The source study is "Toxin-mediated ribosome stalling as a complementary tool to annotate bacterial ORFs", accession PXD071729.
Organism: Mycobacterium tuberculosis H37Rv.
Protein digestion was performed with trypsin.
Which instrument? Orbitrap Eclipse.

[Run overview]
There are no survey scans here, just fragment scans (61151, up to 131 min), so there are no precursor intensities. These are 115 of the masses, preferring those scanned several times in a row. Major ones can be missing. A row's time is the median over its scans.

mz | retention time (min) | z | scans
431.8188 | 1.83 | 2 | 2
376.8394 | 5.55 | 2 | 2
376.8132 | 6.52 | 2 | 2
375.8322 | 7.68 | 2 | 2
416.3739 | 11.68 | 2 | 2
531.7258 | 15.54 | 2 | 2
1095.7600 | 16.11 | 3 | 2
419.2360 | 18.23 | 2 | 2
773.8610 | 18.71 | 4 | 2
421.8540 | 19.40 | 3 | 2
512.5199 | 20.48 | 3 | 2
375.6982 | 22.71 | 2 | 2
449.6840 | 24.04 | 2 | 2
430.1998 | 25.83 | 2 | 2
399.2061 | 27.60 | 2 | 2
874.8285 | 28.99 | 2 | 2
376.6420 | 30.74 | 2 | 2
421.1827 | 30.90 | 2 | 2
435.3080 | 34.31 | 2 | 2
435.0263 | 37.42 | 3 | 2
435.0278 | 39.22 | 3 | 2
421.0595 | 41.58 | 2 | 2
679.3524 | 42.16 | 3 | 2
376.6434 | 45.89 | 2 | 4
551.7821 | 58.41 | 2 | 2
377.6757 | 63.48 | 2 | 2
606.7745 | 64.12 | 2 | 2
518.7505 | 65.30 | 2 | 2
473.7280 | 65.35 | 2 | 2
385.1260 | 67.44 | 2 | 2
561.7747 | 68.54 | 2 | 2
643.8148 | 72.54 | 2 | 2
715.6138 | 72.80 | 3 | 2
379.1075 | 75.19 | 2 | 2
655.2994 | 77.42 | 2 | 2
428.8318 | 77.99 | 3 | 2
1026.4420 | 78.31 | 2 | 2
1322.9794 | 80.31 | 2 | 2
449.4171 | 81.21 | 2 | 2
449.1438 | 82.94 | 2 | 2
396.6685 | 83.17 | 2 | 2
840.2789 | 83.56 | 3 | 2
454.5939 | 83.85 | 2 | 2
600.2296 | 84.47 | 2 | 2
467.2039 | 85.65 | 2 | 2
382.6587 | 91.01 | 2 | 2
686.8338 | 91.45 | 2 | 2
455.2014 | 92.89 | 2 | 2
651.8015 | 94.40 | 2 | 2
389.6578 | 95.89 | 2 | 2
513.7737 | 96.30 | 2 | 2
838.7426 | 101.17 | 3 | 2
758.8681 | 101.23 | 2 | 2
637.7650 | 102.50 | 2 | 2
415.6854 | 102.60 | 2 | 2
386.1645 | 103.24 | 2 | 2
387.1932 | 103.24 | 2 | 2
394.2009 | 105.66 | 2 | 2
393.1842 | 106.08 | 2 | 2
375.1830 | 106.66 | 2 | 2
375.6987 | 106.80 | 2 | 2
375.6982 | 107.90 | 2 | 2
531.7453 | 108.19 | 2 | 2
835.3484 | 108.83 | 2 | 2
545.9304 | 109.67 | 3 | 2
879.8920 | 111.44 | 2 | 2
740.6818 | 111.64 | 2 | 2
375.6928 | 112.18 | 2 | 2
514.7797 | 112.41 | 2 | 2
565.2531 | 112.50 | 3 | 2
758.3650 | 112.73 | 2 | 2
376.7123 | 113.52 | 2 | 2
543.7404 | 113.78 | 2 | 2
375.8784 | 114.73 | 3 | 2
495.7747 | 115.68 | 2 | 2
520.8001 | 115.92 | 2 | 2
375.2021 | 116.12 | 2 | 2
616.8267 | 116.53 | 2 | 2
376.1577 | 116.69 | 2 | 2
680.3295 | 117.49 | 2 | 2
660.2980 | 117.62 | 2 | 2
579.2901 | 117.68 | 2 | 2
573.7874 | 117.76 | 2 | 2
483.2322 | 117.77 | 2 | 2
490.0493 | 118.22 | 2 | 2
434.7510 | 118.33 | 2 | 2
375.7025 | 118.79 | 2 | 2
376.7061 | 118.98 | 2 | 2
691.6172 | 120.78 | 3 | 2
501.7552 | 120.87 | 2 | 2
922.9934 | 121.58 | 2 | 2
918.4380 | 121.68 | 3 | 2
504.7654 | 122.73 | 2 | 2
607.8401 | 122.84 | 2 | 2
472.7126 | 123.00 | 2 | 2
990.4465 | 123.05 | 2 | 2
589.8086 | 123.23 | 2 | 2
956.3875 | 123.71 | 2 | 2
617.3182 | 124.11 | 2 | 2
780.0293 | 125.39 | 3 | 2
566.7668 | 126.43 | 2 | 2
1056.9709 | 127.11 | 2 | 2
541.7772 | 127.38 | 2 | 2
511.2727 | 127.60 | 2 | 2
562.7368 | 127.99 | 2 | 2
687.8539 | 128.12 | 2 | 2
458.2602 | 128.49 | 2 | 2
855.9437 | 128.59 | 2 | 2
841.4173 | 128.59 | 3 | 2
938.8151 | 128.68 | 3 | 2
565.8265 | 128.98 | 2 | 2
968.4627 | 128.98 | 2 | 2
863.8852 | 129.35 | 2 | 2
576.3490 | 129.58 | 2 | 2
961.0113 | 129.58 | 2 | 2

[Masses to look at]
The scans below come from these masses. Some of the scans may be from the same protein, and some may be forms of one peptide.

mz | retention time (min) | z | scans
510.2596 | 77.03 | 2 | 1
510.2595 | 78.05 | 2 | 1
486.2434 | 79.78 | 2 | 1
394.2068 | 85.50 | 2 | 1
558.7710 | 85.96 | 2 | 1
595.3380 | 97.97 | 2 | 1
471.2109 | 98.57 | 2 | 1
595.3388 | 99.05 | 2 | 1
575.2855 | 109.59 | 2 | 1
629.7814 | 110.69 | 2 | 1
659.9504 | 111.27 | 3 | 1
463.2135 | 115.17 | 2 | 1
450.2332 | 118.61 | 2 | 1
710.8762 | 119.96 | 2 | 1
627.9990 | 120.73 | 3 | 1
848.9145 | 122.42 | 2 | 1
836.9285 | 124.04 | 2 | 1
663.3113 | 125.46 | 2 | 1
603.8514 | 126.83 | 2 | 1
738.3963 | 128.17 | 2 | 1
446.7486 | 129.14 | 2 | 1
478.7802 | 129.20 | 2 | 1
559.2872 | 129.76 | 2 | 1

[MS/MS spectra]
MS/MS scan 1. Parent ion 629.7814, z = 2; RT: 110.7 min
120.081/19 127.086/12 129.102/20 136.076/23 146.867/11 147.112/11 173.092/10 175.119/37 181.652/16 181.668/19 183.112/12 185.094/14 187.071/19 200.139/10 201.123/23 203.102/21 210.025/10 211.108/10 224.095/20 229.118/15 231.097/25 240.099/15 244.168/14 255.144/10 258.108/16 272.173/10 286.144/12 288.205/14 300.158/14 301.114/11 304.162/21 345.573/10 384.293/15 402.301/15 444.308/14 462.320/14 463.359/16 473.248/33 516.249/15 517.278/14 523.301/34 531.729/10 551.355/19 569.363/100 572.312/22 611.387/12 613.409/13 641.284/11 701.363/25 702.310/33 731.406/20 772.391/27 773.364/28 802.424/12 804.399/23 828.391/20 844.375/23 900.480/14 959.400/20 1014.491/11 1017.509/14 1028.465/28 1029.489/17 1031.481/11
Fragment ions:
ion	m/z
y1	175.12
y2	304.16
y4	516.25
y6	702.31
y8	844.38
y9	959.40
b2	187.07
b3	300.16
Candidate peptides:
* GEIDAAGEPDER (prob. 99%)
Protein: Probable conserved Mce associated membrane protein (Rv0178, O07422)

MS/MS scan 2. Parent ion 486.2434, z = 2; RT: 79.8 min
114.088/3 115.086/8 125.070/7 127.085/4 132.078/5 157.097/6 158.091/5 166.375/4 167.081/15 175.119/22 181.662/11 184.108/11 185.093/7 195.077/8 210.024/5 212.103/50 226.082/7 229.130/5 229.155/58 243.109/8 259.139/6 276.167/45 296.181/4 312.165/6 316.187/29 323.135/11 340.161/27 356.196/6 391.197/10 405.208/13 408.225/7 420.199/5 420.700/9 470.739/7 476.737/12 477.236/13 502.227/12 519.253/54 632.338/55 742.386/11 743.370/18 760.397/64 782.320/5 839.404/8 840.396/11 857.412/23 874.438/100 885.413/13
Fragment ions:
ion	m/z
y1	175.12
y2	276.17
y3	405.21
y4	519.25
y5	632.34
y6	760.40
y7	874.44
b2	212.10
b3	340.16
y1-NH3	158.09
y2-NH3	259.14
y4-NH3	502.23
y6-H2O	742.39
y6-NH3	743.37
y7-NH3	857.41
b2-NH3	195.08
b3-NH3	323.14
a2	184.11
a3	312.17
internal NQ	243.11
Candidate peptides:
* PNQLNETR (prob. 90%)
Protein: Uncharacterized protein Rv2411c (Rv2411c, P9WLA9)

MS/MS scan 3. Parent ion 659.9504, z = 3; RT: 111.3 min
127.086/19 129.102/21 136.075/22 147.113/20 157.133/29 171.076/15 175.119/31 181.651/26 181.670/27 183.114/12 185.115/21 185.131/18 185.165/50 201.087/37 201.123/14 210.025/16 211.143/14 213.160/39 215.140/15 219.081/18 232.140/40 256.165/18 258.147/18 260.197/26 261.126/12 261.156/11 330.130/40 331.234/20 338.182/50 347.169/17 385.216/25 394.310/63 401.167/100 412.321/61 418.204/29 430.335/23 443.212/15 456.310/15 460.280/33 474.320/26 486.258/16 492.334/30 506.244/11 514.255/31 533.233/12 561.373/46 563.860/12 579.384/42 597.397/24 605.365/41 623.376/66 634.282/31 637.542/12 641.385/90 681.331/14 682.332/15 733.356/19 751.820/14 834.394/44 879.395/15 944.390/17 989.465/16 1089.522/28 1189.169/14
Fragment ions: no assignments
Candidate peptides: no peptide assigned

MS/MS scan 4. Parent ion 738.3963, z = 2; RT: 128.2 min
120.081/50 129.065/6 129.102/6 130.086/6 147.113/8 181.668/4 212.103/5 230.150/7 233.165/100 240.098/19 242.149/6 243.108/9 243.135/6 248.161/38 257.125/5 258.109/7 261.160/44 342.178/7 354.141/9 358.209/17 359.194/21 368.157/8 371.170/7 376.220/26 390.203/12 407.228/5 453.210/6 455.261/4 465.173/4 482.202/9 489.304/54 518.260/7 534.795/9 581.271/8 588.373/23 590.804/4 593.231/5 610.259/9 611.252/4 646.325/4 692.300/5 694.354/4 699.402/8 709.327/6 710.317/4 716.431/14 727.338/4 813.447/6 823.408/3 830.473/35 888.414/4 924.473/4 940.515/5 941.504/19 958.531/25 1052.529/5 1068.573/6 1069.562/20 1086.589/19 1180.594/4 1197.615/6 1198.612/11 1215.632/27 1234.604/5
Fragment ions:
ion	m/z
y1	147.11
y2	248.16
y3	376.22
y4	489.30
y5	588.37
y6	716.43
y7	830.47
y8	958.53
y9	1086.59
y10	1215.63
b2	261.16
b3	390.20
b4	518.26
b5	646.33
b7	888.41
y1-H2O	129.10
y1-NH3	130.09
y2-H2O	230.15
y3-H2O	358.21
y3-NH3	359.19
y6-NH3	699.40
y7-NH3	813.45
y7-NH3^2	407.23
y8-H2O	940.52
y8-NH3	941.50
y9-H2O	1068.57
y9-NH3	1069.56
y9-H2O^2	534.80
y10-H2O	1197.62
y10-NH3	1198.61
a2	233.17
internal EQ-H2O	240.10
internal LQ	242.15
internal QN	243.11
internal LE	243.14
internal QQ	257.13
internal EQ	258.11
internal NQV	342.18
internal QQN	371.17
internal NQVL	455.26
F immonium	120.08
Candidate peptides:
* FLEQQNQVLQTK (prob. 99%)
Protein: Keratin, type II cytoskeletal 1 (KRT1, P04264, Homo sapiens) (or a close relative), a common contaminant

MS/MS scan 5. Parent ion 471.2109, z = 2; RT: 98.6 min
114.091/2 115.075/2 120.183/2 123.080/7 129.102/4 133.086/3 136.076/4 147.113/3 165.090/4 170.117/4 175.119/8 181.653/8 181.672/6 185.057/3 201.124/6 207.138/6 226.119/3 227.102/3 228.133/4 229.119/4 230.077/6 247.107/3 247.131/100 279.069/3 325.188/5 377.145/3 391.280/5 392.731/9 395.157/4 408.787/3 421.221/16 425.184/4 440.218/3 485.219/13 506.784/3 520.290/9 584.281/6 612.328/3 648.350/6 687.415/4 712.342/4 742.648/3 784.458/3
Fragment ions:
ion	m/z
y1	175.12
y3	485.22
y4	584.28
y5	712.34
b2	230.08
y3-CH4SO	421.22
y4-CH4SO	520.29
Y immonium	136.08
Candidate peptides:
* DNQVYM[+15.9949]R (prob. 90%)
Protein: Uncharacterized protein Rv2411c (Rv2411c, P9WLA9)

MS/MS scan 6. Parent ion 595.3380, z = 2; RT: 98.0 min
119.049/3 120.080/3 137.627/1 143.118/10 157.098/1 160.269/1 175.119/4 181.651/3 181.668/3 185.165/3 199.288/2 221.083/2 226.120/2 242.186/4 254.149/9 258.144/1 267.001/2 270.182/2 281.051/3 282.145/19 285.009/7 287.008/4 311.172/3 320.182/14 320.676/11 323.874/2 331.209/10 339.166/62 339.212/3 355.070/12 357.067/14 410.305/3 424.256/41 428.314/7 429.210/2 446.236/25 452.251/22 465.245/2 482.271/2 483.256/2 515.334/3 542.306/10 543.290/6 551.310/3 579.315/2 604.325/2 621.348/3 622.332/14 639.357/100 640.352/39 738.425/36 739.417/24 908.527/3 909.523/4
Fragment ions:
ion	m/z
y1	175.12
y3	331.21
y5	542.31
y6	639.36
y6^2	320.18
y7	738.43
y9	908.53
b3	282.15
b4	339.17
b5	452.25
y6-NH3	622.33
a3	254.15
a4	311.17
a5	424.26
internal VG	157.10
internal VGI	270.18
internal PPNGV	465.25
Candidate peptides:
* [-17.0265]-QAVGIVPPNGVR (prob. 99%)
Protein: Uncharacterized protein Rv2411c (Rv2411c, P9WLA9)

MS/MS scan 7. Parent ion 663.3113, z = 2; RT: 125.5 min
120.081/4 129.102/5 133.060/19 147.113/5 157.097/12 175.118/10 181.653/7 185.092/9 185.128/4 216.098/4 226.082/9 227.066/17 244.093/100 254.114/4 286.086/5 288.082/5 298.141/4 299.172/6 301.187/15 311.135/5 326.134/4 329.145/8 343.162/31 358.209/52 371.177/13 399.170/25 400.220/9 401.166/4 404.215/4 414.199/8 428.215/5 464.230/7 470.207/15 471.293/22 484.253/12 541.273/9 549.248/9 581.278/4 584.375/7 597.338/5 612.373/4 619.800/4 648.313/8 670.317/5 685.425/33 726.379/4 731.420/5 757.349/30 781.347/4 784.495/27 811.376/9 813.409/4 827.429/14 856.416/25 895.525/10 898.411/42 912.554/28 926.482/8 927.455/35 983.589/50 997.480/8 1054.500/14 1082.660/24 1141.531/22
Fragment ions:
ion	m/z
y1	175.12
y4	549.25
y5	648.31
y6	811.38
y7	898.41
y8	997.48
y9	1054.50
y10	1141.53
y11^2	619.80
b2	185.09
b4	329.15
b5	428.22
b3-H2O	254.11
b4-H2O	311.14
a2	157.10
a5	400.22
Candidate peptides:
* SPSGVSYVMENR (prob. 99%)
Protein: Uncharacterized protein Rv2411c (Rv2411c, P9WLA9)
Probable co-eluting peptide: DQVAQVTLIGPGK (2+), giving y1 147.11, b2 244.09, y3 301.19, b3 343.16, y4 358.21, b4 414.20, y5 471.29, y6 584.38, y7 685.43, y8 784.50, y9 912.55, y10 983.59, y11 1082.66

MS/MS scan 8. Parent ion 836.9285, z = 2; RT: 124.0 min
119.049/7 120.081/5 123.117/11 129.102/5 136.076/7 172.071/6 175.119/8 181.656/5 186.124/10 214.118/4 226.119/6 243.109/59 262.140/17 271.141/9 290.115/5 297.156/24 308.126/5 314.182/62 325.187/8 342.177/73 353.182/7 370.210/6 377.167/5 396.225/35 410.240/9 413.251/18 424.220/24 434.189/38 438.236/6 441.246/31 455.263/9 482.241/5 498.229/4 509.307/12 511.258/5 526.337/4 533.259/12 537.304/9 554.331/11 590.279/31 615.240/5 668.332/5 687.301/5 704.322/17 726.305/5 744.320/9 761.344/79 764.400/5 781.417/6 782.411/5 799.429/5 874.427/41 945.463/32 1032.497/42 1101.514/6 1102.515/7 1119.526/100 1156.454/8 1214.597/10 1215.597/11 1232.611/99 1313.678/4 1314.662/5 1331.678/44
Fragment ions:
ion	m/z
y2	262.14
y3	377.17
y4	434.19
y5	533.26
y6	590.28
y7	704.32
y8	761.34
y9	874.43
y10	945.46
y11	1032.50
y12	1119.53
y13	1232.61
y14	1331.68
b3	243.11
b4	342.18
b5	441.25
b6	554.33
b9	799.43
y1-H2O	129.10
y7-NH3	687.30
y8-NH3	744.32
y12-H2O	1101.51
y13-H2O	1214.60
y13-NH3	1215.60
y14-H2O	1313.68
y14-NH3	1314.66
b5-NH3	424.22
b6-NH3	537.30
b9-H2O	781.42
b9-NH3	782.41
a4	314.18
a5	413.25
a6	526.34
internal GN	172.07
internal NV-CO	186.12
internal NV	214.12
internal GNV	271.14
internal GNVV	370.21
y12-H2O M+1	1102.52
Candidate peptides:
* AGNVVLSSAIGNGVGDDK (prob. 99%)
Protein: Uncharacterized protein Rv2411c (Rv2411c, P9WLA9)

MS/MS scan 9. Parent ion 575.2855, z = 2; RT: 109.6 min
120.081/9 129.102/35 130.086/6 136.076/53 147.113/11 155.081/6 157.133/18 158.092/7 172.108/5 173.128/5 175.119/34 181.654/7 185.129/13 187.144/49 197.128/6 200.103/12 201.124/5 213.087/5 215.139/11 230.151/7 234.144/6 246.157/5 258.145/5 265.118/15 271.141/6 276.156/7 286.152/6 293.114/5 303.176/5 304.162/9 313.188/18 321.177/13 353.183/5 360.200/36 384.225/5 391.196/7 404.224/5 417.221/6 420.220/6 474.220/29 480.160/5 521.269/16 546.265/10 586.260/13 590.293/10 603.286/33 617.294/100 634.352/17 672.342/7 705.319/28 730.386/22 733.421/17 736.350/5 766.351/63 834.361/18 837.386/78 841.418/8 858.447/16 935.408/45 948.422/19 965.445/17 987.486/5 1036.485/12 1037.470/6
Fragment ions:
ion	m/z
y1	175.12
y2	246.16
y3	303.18
y4	360.20
y6	603.29
y7	766.35
y8	837.39
y9	965.45
y10	1036.49
b2	185.13
b3	313.19
b4	384.23
y1-NH3	158.09
y3-NH3	286.15
y6-NH3	586.26
y9-NH3	948.42
y9-H2O^2	474.22
a2	157.13
internal AQ-CO	172.11
internal AQ	200.10
internal AQA	271.14
Y immonium	136.08
Candidate peptides:
* LAQAYQDGGAR (prob. 99%)
Protein: Indole-3-glycerol phosphate synthase (trpC, P9WFX7)
Probable co-eluting peptide: TLTEDDASAAR (2+), giving b2 215.14, y4 404.22, y6 590.29, y7 705.32, y8 834.36, y9 935.41

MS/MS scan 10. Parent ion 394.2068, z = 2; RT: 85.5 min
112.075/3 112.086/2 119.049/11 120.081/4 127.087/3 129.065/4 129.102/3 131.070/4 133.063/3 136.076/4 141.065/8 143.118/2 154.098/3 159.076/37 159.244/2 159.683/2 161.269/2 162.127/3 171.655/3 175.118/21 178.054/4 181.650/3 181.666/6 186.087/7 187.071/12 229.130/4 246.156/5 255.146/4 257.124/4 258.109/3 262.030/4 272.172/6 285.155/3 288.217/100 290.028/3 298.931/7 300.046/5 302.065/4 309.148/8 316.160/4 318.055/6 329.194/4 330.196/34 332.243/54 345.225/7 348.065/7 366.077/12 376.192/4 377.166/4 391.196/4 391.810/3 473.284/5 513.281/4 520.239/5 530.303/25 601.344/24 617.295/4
Fragment ions:
ion	m/z
y1	175.12
y2	246.16
y3	345.23
y4	473.28
y5	530.30
y6	601.34
b2	187.07
b3	258.11
y2-NH3	229.13
y5-NH3	513.28
a2	159.08
internal AGQ	257.12
internal GQV	285.16
R-NH3 immonium	112.09
Candidate peptides:
* DAAGQVAR (prob. 99%)
Protein: UDP-N-acetylglucosamine--N-acetylmuramyl-(pentapeptide) pyrophosphoryl-undecaprenol N-acetylglucosamine transferase (murG, P9WJK9)

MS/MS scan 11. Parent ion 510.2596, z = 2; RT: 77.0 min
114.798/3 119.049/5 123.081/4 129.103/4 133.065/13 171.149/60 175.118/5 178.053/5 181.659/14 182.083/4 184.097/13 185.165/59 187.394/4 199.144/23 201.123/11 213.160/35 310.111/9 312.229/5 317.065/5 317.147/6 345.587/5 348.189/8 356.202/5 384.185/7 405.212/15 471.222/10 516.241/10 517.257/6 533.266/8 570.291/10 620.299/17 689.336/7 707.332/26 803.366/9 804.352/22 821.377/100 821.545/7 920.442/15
Fragment ions:
ion	m/z
y4	348.19
y5	405.21
y6	533.27
y7	620.30
y8	707.33
y9	821.38
y10	920.44
b2	199.14
y1-H2O	129.10
y6-NH3	516.24
y9-H2O	803.37
y9-NH3	804.35
a2	171.15
Candidate peptides:
* VVNSSQGGGSK (prob. 99%)
Protein: Uncharacterized protein Rv2411c (Rv2411c, P9WLA9)

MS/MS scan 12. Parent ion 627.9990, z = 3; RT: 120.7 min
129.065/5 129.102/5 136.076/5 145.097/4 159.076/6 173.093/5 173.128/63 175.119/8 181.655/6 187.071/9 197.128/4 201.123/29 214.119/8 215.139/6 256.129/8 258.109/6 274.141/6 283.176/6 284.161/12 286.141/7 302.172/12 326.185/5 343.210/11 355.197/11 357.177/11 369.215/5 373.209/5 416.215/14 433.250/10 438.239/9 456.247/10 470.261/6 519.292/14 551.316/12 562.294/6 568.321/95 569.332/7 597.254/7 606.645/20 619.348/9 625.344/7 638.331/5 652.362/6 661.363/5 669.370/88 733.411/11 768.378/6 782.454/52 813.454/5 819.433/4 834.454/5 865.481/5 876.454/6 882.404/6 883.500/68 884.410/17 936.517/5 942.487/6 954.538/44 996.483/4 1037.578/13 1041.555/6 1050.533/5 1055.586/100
Fragment ions:
ion	m/z
y7	733.41
y8	834.45
b2	187.07
b3	286.14
b4	357.18
b5	470.26
b6	569.33
y1-H2O	129.10
b6-H2O	551.32
a2	159.08
Y immonium	136.08
Candidate peptides:
* DAVAIVYTNTTTTSPVTK (prob. 90%)
Protein: Probable conserved Mce associated membrane protein (Rv0178, O07422)
Probable co-eluting peptide: TVTATLTPQPAR (2+), giving y1 175.12, b2 201.12, b3 302.17, y3 343.21, b4 373.21, y5 568.32, y6 669.37, y7 782.45, y8 883.50, y9 954.54, y10 1055.59

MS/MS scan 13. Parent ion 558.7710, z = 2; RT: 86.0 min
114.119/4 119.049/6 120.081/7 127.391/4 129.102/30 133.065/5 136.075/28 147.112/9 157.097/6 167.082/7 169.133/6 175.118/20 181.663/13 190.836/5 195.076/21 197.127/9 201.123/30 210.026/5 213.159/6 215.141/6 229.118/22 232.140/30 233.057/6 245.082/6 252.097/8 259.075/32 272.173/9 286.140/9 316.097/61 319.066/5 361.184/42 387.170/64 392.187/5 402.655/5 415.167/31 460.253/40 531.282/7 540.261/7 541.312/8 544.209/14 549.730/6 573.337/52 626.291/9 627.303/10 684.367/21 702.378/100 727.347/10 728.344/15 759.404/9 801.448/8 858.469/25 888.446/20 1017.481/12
Fragment ions:
ion	m/z
y1	175.12
y2	232.14
y3	361.18
y4	460.25
y5	573.34
y6	702.38
y7	801.45
y8	858.47
b2	259.08
b3	316.10
b4	415.17
b5	544.21
y6-H2O	684.37
b2-CH4SO	195.08
b3-CH4SO	252.10
a4	387.17
internal GV-CO	129.10
internal GV	157.10
internal VE-CO	201.12
internal LV	213.16
internal VE	229.12
internal GVE	286.14
Candidate peptides:
* [-17.0265]-QM[+15.9949]GVELVEGR (prob. 99%)
Protein: Uncharacterized protein Rv2411c (Rv2411c, P9WLA9)

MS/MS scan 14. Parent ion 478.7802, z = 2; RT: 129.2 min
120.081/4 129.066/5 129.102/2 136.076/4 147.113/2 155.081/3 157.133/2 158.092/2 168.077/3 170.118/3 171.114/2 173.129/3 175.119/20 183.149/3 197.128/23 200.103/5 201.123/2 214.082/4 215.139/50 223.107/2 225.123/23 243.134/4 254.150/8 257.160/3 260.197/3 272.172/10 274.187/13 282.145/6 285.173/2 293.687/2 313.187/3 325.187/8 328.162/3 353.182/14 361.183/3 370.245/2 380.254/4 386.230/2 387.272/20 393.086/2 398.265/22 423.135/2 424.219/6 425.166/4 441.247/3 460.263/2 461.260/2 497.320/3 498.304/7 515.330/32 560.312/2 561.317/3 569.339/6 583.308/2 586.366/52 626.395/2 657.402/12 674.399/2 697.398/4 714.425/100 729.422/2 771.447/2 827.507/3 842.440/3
Fragment ions:
ion	m/z
y1	175.12
y2	274.19
y3	387.27
y4	515.33
y5	586.37
y5^2	293.69
y6	657.40
y7	714.43
y8	827.51
b2	243.13
y1-NH3	158.09
y2-NH3	257.16
y3-NH3	370.25
y4-H2O	497.32
y4-NH3	498.30
y5-NH3	569.34
y5-NH3^2	285.17
y7-NH3	697.40
b2-H2O	225.12
b3-H2O	282.15
b4-H2O	353.18
b5-H2O	424.22
a2	215.14
internal GA	129.07
internal LG	171.11
internal AQ	200.10
internal AQI	313.19
internal GAAQ	328.16
Candidate peptides:
* ELGAAQIVR (prob. 99%)
Protein: Uncharacterized protein Rv2411c (Rv2411c, P9WLA9)

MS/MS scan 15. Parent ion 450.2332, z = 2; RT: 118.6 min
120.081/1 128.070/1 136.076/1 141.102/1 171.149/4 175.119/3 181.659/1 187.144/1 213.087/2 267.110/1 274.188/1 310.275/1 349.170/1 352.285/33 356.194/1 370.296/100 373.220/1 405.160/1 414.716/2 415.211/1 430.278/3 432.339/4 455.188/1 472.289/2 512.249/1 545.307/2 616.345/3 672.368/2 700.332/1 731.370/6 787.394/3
Fragment ions:
ion	m/z
y1	175.12
y4	430.28
y5	545.31
y6	616.35
y7	731.37
y8^2	414.72
a2	141.10
Candidate peptides:
* APDADAALR (prob. 90%)
Protein: Bifunctional glutamine synthetase adenylyltransferase/adenylyl-removing enzyme (glnE, P9WN27)

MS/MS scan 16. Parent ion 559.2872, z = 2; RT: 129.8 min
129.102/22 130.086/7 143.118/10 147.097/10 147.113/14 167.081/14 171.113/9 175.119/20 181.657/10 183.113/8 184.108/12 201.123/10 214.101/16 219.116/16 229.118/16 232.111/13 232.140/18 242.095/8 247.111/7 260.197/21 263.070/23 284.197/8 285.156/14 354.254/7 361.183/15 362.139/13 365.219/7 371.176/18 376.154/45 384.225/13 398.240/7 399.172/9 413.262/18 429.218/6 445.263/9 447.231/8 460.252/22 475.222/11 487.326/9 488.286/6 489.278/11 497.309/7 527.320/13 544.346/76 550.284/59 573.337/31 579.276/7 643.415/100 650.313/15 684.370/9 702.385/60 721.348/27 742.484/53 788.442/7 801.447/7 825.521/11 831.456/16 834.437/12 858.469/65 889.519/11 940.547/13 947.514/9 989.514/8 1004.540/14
Compared with scan 13, the neutral mass is about 1.03 Da heavier. Recurring here: scan 13's y1, y2, y3, y4, y5, y6, y7 and y8.
Fragment ions:
ion	m/z
y1	175.12
y2	232.14
y3	361.18
y4	460.25
y5	573.34
y6	702.39
y7	801.45
y8	858.47
y9	989.51
y6-H2O	684.37
b2-H2O	242.10
b4-NH3	399.17
a2	232.11
precursor-H2O^2	550.28
Candidate peptides:
* QMGVELVEGR (prob. 99%)
Protein: Uncharacterized protein Rv2411c (Rv2411c, P9WLA9)

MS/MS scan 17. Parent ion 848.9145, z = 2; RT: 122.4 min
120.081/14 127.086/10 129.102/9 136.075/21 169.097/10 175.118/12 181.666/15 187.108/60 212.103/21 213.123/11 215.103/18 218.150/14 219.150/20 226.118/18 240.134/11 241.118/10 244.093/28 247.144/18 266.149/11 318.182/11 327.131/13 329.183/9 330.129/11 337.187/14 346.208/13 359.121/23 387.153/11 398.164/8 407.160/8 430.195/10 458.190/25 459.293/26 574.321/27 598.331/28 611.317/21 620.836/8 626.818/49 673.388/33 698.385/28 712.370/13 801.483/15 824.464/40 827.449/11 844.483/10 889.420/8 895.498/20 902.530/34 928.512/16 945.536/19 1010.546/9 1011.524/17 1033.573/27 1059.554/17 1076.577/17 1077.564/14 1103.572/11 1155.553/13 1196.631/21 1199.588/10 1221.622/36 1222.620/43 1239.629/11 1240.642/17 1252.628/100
Fragment ions:
ion	m/z
y2	218.15
y3	346.21
y4	459.29
y5	574.32
y6	673.39
y7	844.48
y8	945.54
y9	1076.58
y10	1239.63
b2	215.10
b3	330.13
b4	387.15
b5	458.19
y1-H2O	129.10
y3-NH3	329.18
y8-NH3	928.51
y9-NH3	1059.55
y10-H2O	1221.62
y10-NH3	1222.62
y10-H2O^2	611.32
a2	187.11
a5	430.20
internal DGA	244.09
Y immonium	136.08
Candidate peptides:
* DVDGAYMTK[+43.0058]VDLQAK (prob. 90%)
Protein: Keratin, type II cytoskeletal 1 (KRT1, P04264, Homo sapiens) (or a close relative), a common contaminant

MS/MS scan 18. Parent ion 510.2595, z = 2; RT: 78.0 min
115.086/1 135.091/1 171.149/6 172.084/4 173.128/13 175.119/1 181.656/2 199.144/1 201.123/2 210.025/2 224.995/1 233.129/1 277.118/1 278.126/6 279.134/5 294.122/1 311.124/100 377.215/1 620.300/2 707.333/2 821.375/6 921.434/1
Same precursor as scan 11. Shared peaks include scan 11's b2, y7, y8 and y9.
Fragment ions:
ion	m/z
y7	620.30
y8	707.33
y9	821.38
b2	199.14
a2	171.15
Candidate peptides:
* VVNSSQGGGSK (prob. 90%)
Protein: Uncharacterized protein Rv2411c (Rv2411c, P9WLA9)

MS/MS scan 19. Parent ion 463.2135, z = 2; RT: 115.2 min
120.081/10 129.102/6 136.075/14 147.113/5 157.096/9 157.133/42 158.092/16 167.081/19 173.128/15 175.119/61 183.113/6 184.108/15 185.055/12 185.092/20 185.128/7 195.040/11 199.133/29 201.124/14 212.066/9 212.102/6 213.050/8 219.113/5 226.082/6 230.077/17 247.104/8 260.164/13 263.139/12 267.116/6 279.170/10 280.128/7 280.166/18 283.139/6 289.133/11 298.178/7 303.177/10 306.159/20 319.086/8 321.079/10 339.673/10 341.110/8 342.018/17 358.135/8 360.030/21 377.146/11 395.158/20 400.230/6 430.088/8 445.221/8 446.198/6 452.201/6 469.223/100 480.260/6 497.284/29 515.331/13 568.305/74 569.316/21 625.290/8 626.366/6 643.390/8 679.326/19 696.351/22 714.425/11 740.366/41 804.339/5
Against scan 5, the neutral mass is about 15.99 Da lighter. Recurring here: that scan's b2 and y1. Moved by the same mass: scan 5's y3 to 469.22, y5 to 696.35.
Fragment ions:
ion	m/z
y1	175.12
y2	306.16
y3	469.22
y5	696.35
b2	230.08
b3	358.14
y1-NH3	158.09
y2-NH3	289.13
y3-NH3	452.20
y5-NH3	679.33
b2-H2O	212.07
b2-NH3	213.05
b3-NH3	341.11
Y immonium	136.08
Candidate peptides:
* DNQVYMR (prob. 95%)
Protein: Uncharacterized protein Rv2411c (Rv2411c, P9WLA9)

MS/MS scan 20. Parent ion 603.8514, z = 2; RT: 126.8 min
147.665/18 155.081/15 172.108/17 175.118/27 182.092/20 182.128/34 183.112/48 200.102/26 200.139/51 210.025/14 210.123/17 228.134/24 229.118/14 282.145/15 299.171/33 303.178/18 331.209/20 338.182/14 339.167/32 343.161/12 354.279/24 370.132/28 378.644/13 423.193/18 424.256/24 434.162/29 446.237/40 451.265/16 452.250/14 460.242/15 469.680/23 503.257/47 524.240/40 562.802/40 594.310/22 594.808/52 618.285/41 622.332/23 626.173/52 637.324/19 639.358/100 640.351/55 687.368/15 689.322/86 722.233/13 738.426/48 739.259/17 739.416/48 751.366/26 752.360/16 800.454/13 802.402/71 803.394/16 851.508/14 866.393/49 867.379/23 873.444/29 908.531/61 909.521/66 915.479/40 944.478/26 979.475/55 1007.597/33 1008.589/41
Against scan 6, the neutral mass is about 17.03 Da heavier. Shared peaks include scan 6's y1, y3, y6, y7 and y9. Moved by the same mass: scan 6's b3 to 299.17.
Fragment ions:
ion	m/z
y1	175.12
y3	331.21
y6	639.36
y7	738.43
y8	851.51
y9	908.53
y10	1007.60
b2	200.10
b3	299.17
y6-NH3	622.33
b2-H2O	182.09
b3-NH3	282.15
b4-H2O	338.18
b4-NH3	339.17
b5-H2O	451.27
b5-NH3	452.25
a2	172.11
Candidate peptides:
* QAVGIVPPNGVR (prob. 99%)
Protein: Uncharacterized protein Rv2411c (Rv2411c, P9WLA9)
Probable co-eluting peptide: QVLDNLTM[+15.9949]EK (2+), giving b2 228.13, y3 423.19, y4 524.24, y5 637.32, y6 751.37, y7 866.39, y8 979.48

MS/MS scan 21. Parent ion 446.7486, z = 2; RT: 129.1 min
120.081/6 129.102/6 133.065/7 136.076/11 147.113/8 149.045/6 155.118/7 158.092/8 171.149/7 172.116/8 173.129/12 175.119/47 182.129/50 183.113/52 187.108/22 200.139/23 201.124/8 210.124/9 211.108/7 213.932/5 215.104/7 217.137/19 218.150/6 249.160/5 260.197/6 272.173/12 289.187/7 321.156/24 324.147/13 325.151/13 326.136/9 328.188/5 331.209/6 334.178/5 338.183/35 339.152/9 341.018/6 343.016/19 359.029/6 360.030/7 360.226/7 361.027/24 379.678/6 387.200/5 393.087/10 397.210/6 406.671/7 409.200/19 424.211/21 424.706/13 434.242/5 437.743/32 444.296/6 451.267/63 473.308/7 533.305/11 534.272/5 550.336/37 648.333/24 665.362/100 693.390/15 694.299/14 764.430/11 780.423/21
Fragment ions:
ion	m/z
y1	175.12
y2	338.18
y3	451.27
y4	550.34
y5	665.36
y6	764.43
y1-NH3	158.09
y2-NH3	321.16
y3-NH3	434.24
y4-NH3	533.31
y5-NH3	648.33
b2-H2O	210.12
b2-NH3	211.11
b3-H2O	325.15
b3-NH3	326.14
a2	200.14
precursor-H2O^2	437.74
internal VD-CO	187.11
internal VD	215.10
internal DVI	328.19
Y immonium	136.08
Candidate peptides:
* QVDVIYR (prob. 99%)
Protein: Uncharacterized protein Rv2411c (Rv2411c, P9WLA9)
Probable co-eluting peptide: LSGYLAAAK (2+), giving y1 147.11, b2 201.12, y2 218.15, y3 289.19, y4 360.23, y5 473.31, y7 693.39, y8 780.42

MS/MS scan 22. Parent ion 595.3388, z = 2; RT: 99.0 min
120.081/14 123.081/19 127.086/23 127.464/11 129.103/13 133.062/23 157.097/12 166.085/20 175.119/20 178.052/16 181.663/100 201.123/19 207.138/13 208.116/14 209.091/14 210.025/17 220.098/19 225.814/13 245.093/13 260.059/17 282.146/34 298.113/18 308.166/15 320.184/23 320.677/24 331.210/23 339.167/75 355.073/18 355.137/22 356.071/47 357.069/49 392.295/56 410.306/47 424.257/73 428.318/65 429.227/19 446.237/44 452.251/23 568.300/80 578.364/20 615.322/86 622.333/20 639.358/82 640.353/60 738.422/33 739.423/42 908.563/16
Same precursor as scan 6. The peaks in common include that scan's b3, b4, b5, y1, y3, y6, y6^2 and y7.
Fragment ions:
ion	m/z
y1	175.12
y3	331.21
y6	639.36
y6^2	320.18
y7	738.42
b3	282.15
b4	339.17
b5	452.25
y6-NH3	622.33
a5	424.26
Candidate peptides:
* [-17.0265]-QAVGIVPPNGVR (prob. 99%)
Protein: Uncharacterized protein Rv2411c (Rv2411c, P9WLA9)

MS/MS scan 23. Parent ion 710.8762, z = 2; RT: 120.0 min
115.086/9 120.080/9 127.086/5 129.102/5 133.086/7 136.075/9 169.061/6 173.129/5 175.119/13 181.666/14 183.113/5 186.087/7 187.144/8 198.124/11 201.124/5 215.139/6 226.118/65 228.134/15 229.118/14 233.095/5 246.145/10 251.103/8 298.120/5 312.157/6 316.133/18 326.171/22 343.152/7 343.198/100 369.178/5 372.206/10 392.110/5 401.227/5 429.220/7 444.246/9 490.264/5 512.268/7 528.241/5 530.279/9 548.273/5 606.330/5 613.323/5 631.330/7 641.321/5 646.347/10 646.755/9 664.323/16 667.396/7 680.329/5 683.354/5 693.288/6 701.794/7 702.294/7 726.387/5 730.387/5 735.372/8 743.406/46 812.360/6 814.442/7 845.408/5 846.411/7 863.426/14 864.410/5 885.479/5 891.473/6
Fragment ions:
ion	m/z
y2	246.15
y3	343.20
y4	444.25
b2	233.10
b5	548.27
b8	863.43
y2-H2O	228.13
y2-NH3	229.12
y3-NH3	326.17
b3-H2O	316.13
b4-H2O	429.22
b7-H2O	730.39
b8-H2O	845.41
b8-H2O M+1	846.41
Candidate peptides:
* MTTITSLDLTPQV via the M+1 peak (prob. 99%)
Protein: Probable conserved Mce associated membrane protein (Rv0178, O07422)

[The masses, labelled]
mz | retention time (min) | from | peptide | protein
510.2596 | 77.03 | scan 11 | VVNSSQGGGSK | Rv2411c
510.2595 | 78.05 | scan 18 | VVNSSQGGGSK | Rv2411c
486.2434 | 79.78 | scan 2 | PNQLNETR | Rv2411c
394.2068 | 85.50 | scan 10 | DAAGQVAR | murG
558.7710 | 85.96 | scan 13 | [-17.0265]-QM[+15.9949]GVELVEGR | Rv2411c
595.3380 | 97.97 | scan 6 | [-17.0265]-QAVGIVPPNGVR | Rv2411c
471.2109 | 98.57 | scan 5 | DNQVYM[+15.9949]R | Rv2411c
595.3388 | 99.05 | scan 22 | [-17.0265]-QAVGIVPPNGVR | Rv2411c
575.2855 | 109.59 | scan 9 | LAQAYQDGGAR | trpC
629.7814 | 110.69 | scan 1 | GEIDAAGEPDER | Probable conserved Mce associated membrane protein (O07422)
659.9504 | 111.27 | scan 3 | unknown | -
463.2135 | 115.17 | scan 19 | DNQVYMR | Rv2411c
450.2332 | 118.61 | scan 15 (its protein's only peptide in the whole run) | APDADAALR | glnE (rests on one peptide)
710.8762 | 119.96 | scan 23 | MTTITSLDLTPQV via the M+1 peak | Probable conserved Mce associated membrane protein (O07422)
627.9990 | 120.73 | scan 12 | DAVAIVYTNTTTTSPVTK | Probable conserved Mce associated membrane protein (O07422)
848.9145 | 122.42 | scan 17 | DVDGAYMTK[+43.0058]VDLQAK | KRT1 of Homo sapiens (or a close relative), a contaminant
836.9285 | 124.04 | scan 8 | AGNVVLSSAIGNGVGDDK | Rv2411c
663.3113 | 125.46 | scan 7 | SPSGVSYVMENR | Rv2411c
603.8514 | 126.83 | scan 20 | QAVGIVPPNGVR | Rv2411c
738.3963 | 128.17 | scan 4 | FLEQQNQVLQTK | KRT1 of Homo sapiens (or a close relative), a contaminant
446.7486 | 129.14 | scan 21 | QVDVIYR | Rv2411c
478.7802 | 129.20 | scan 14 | ELGAAQIVR | Rv2411c
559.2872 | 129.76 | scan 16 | QMGVELVEGR | Rv2411c

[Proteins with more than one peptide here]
- Scans 1, 12 and 23: 3 peptides of Probable conserved Mce associated membrane protein (Rv0178, O07422). These scans cover residues 34-45, 189-206 and 232-244 of its 244 residues.
- Scans 2, 5, 6, 7, 8, 11, 13, 14, 16, 18, 19, 20, 21 and 22: 9 peptides of Uncharacterized protein Rv2411c (Rv2411c, P9WLA9). These scans cover residues 7-14, 155-166, 191-202, 266-275, 281-287, 294-300, 329-346, 483-493 and 508-516 of its 551 residues.
- Scans 4 and 17: 2 peptides of Keratin, type II cytoskeletal 1 (KRT1, P04264, Homo sapiens), a common contaminant. These scans cover residues 200-211 and 290-304 of its 644 residues.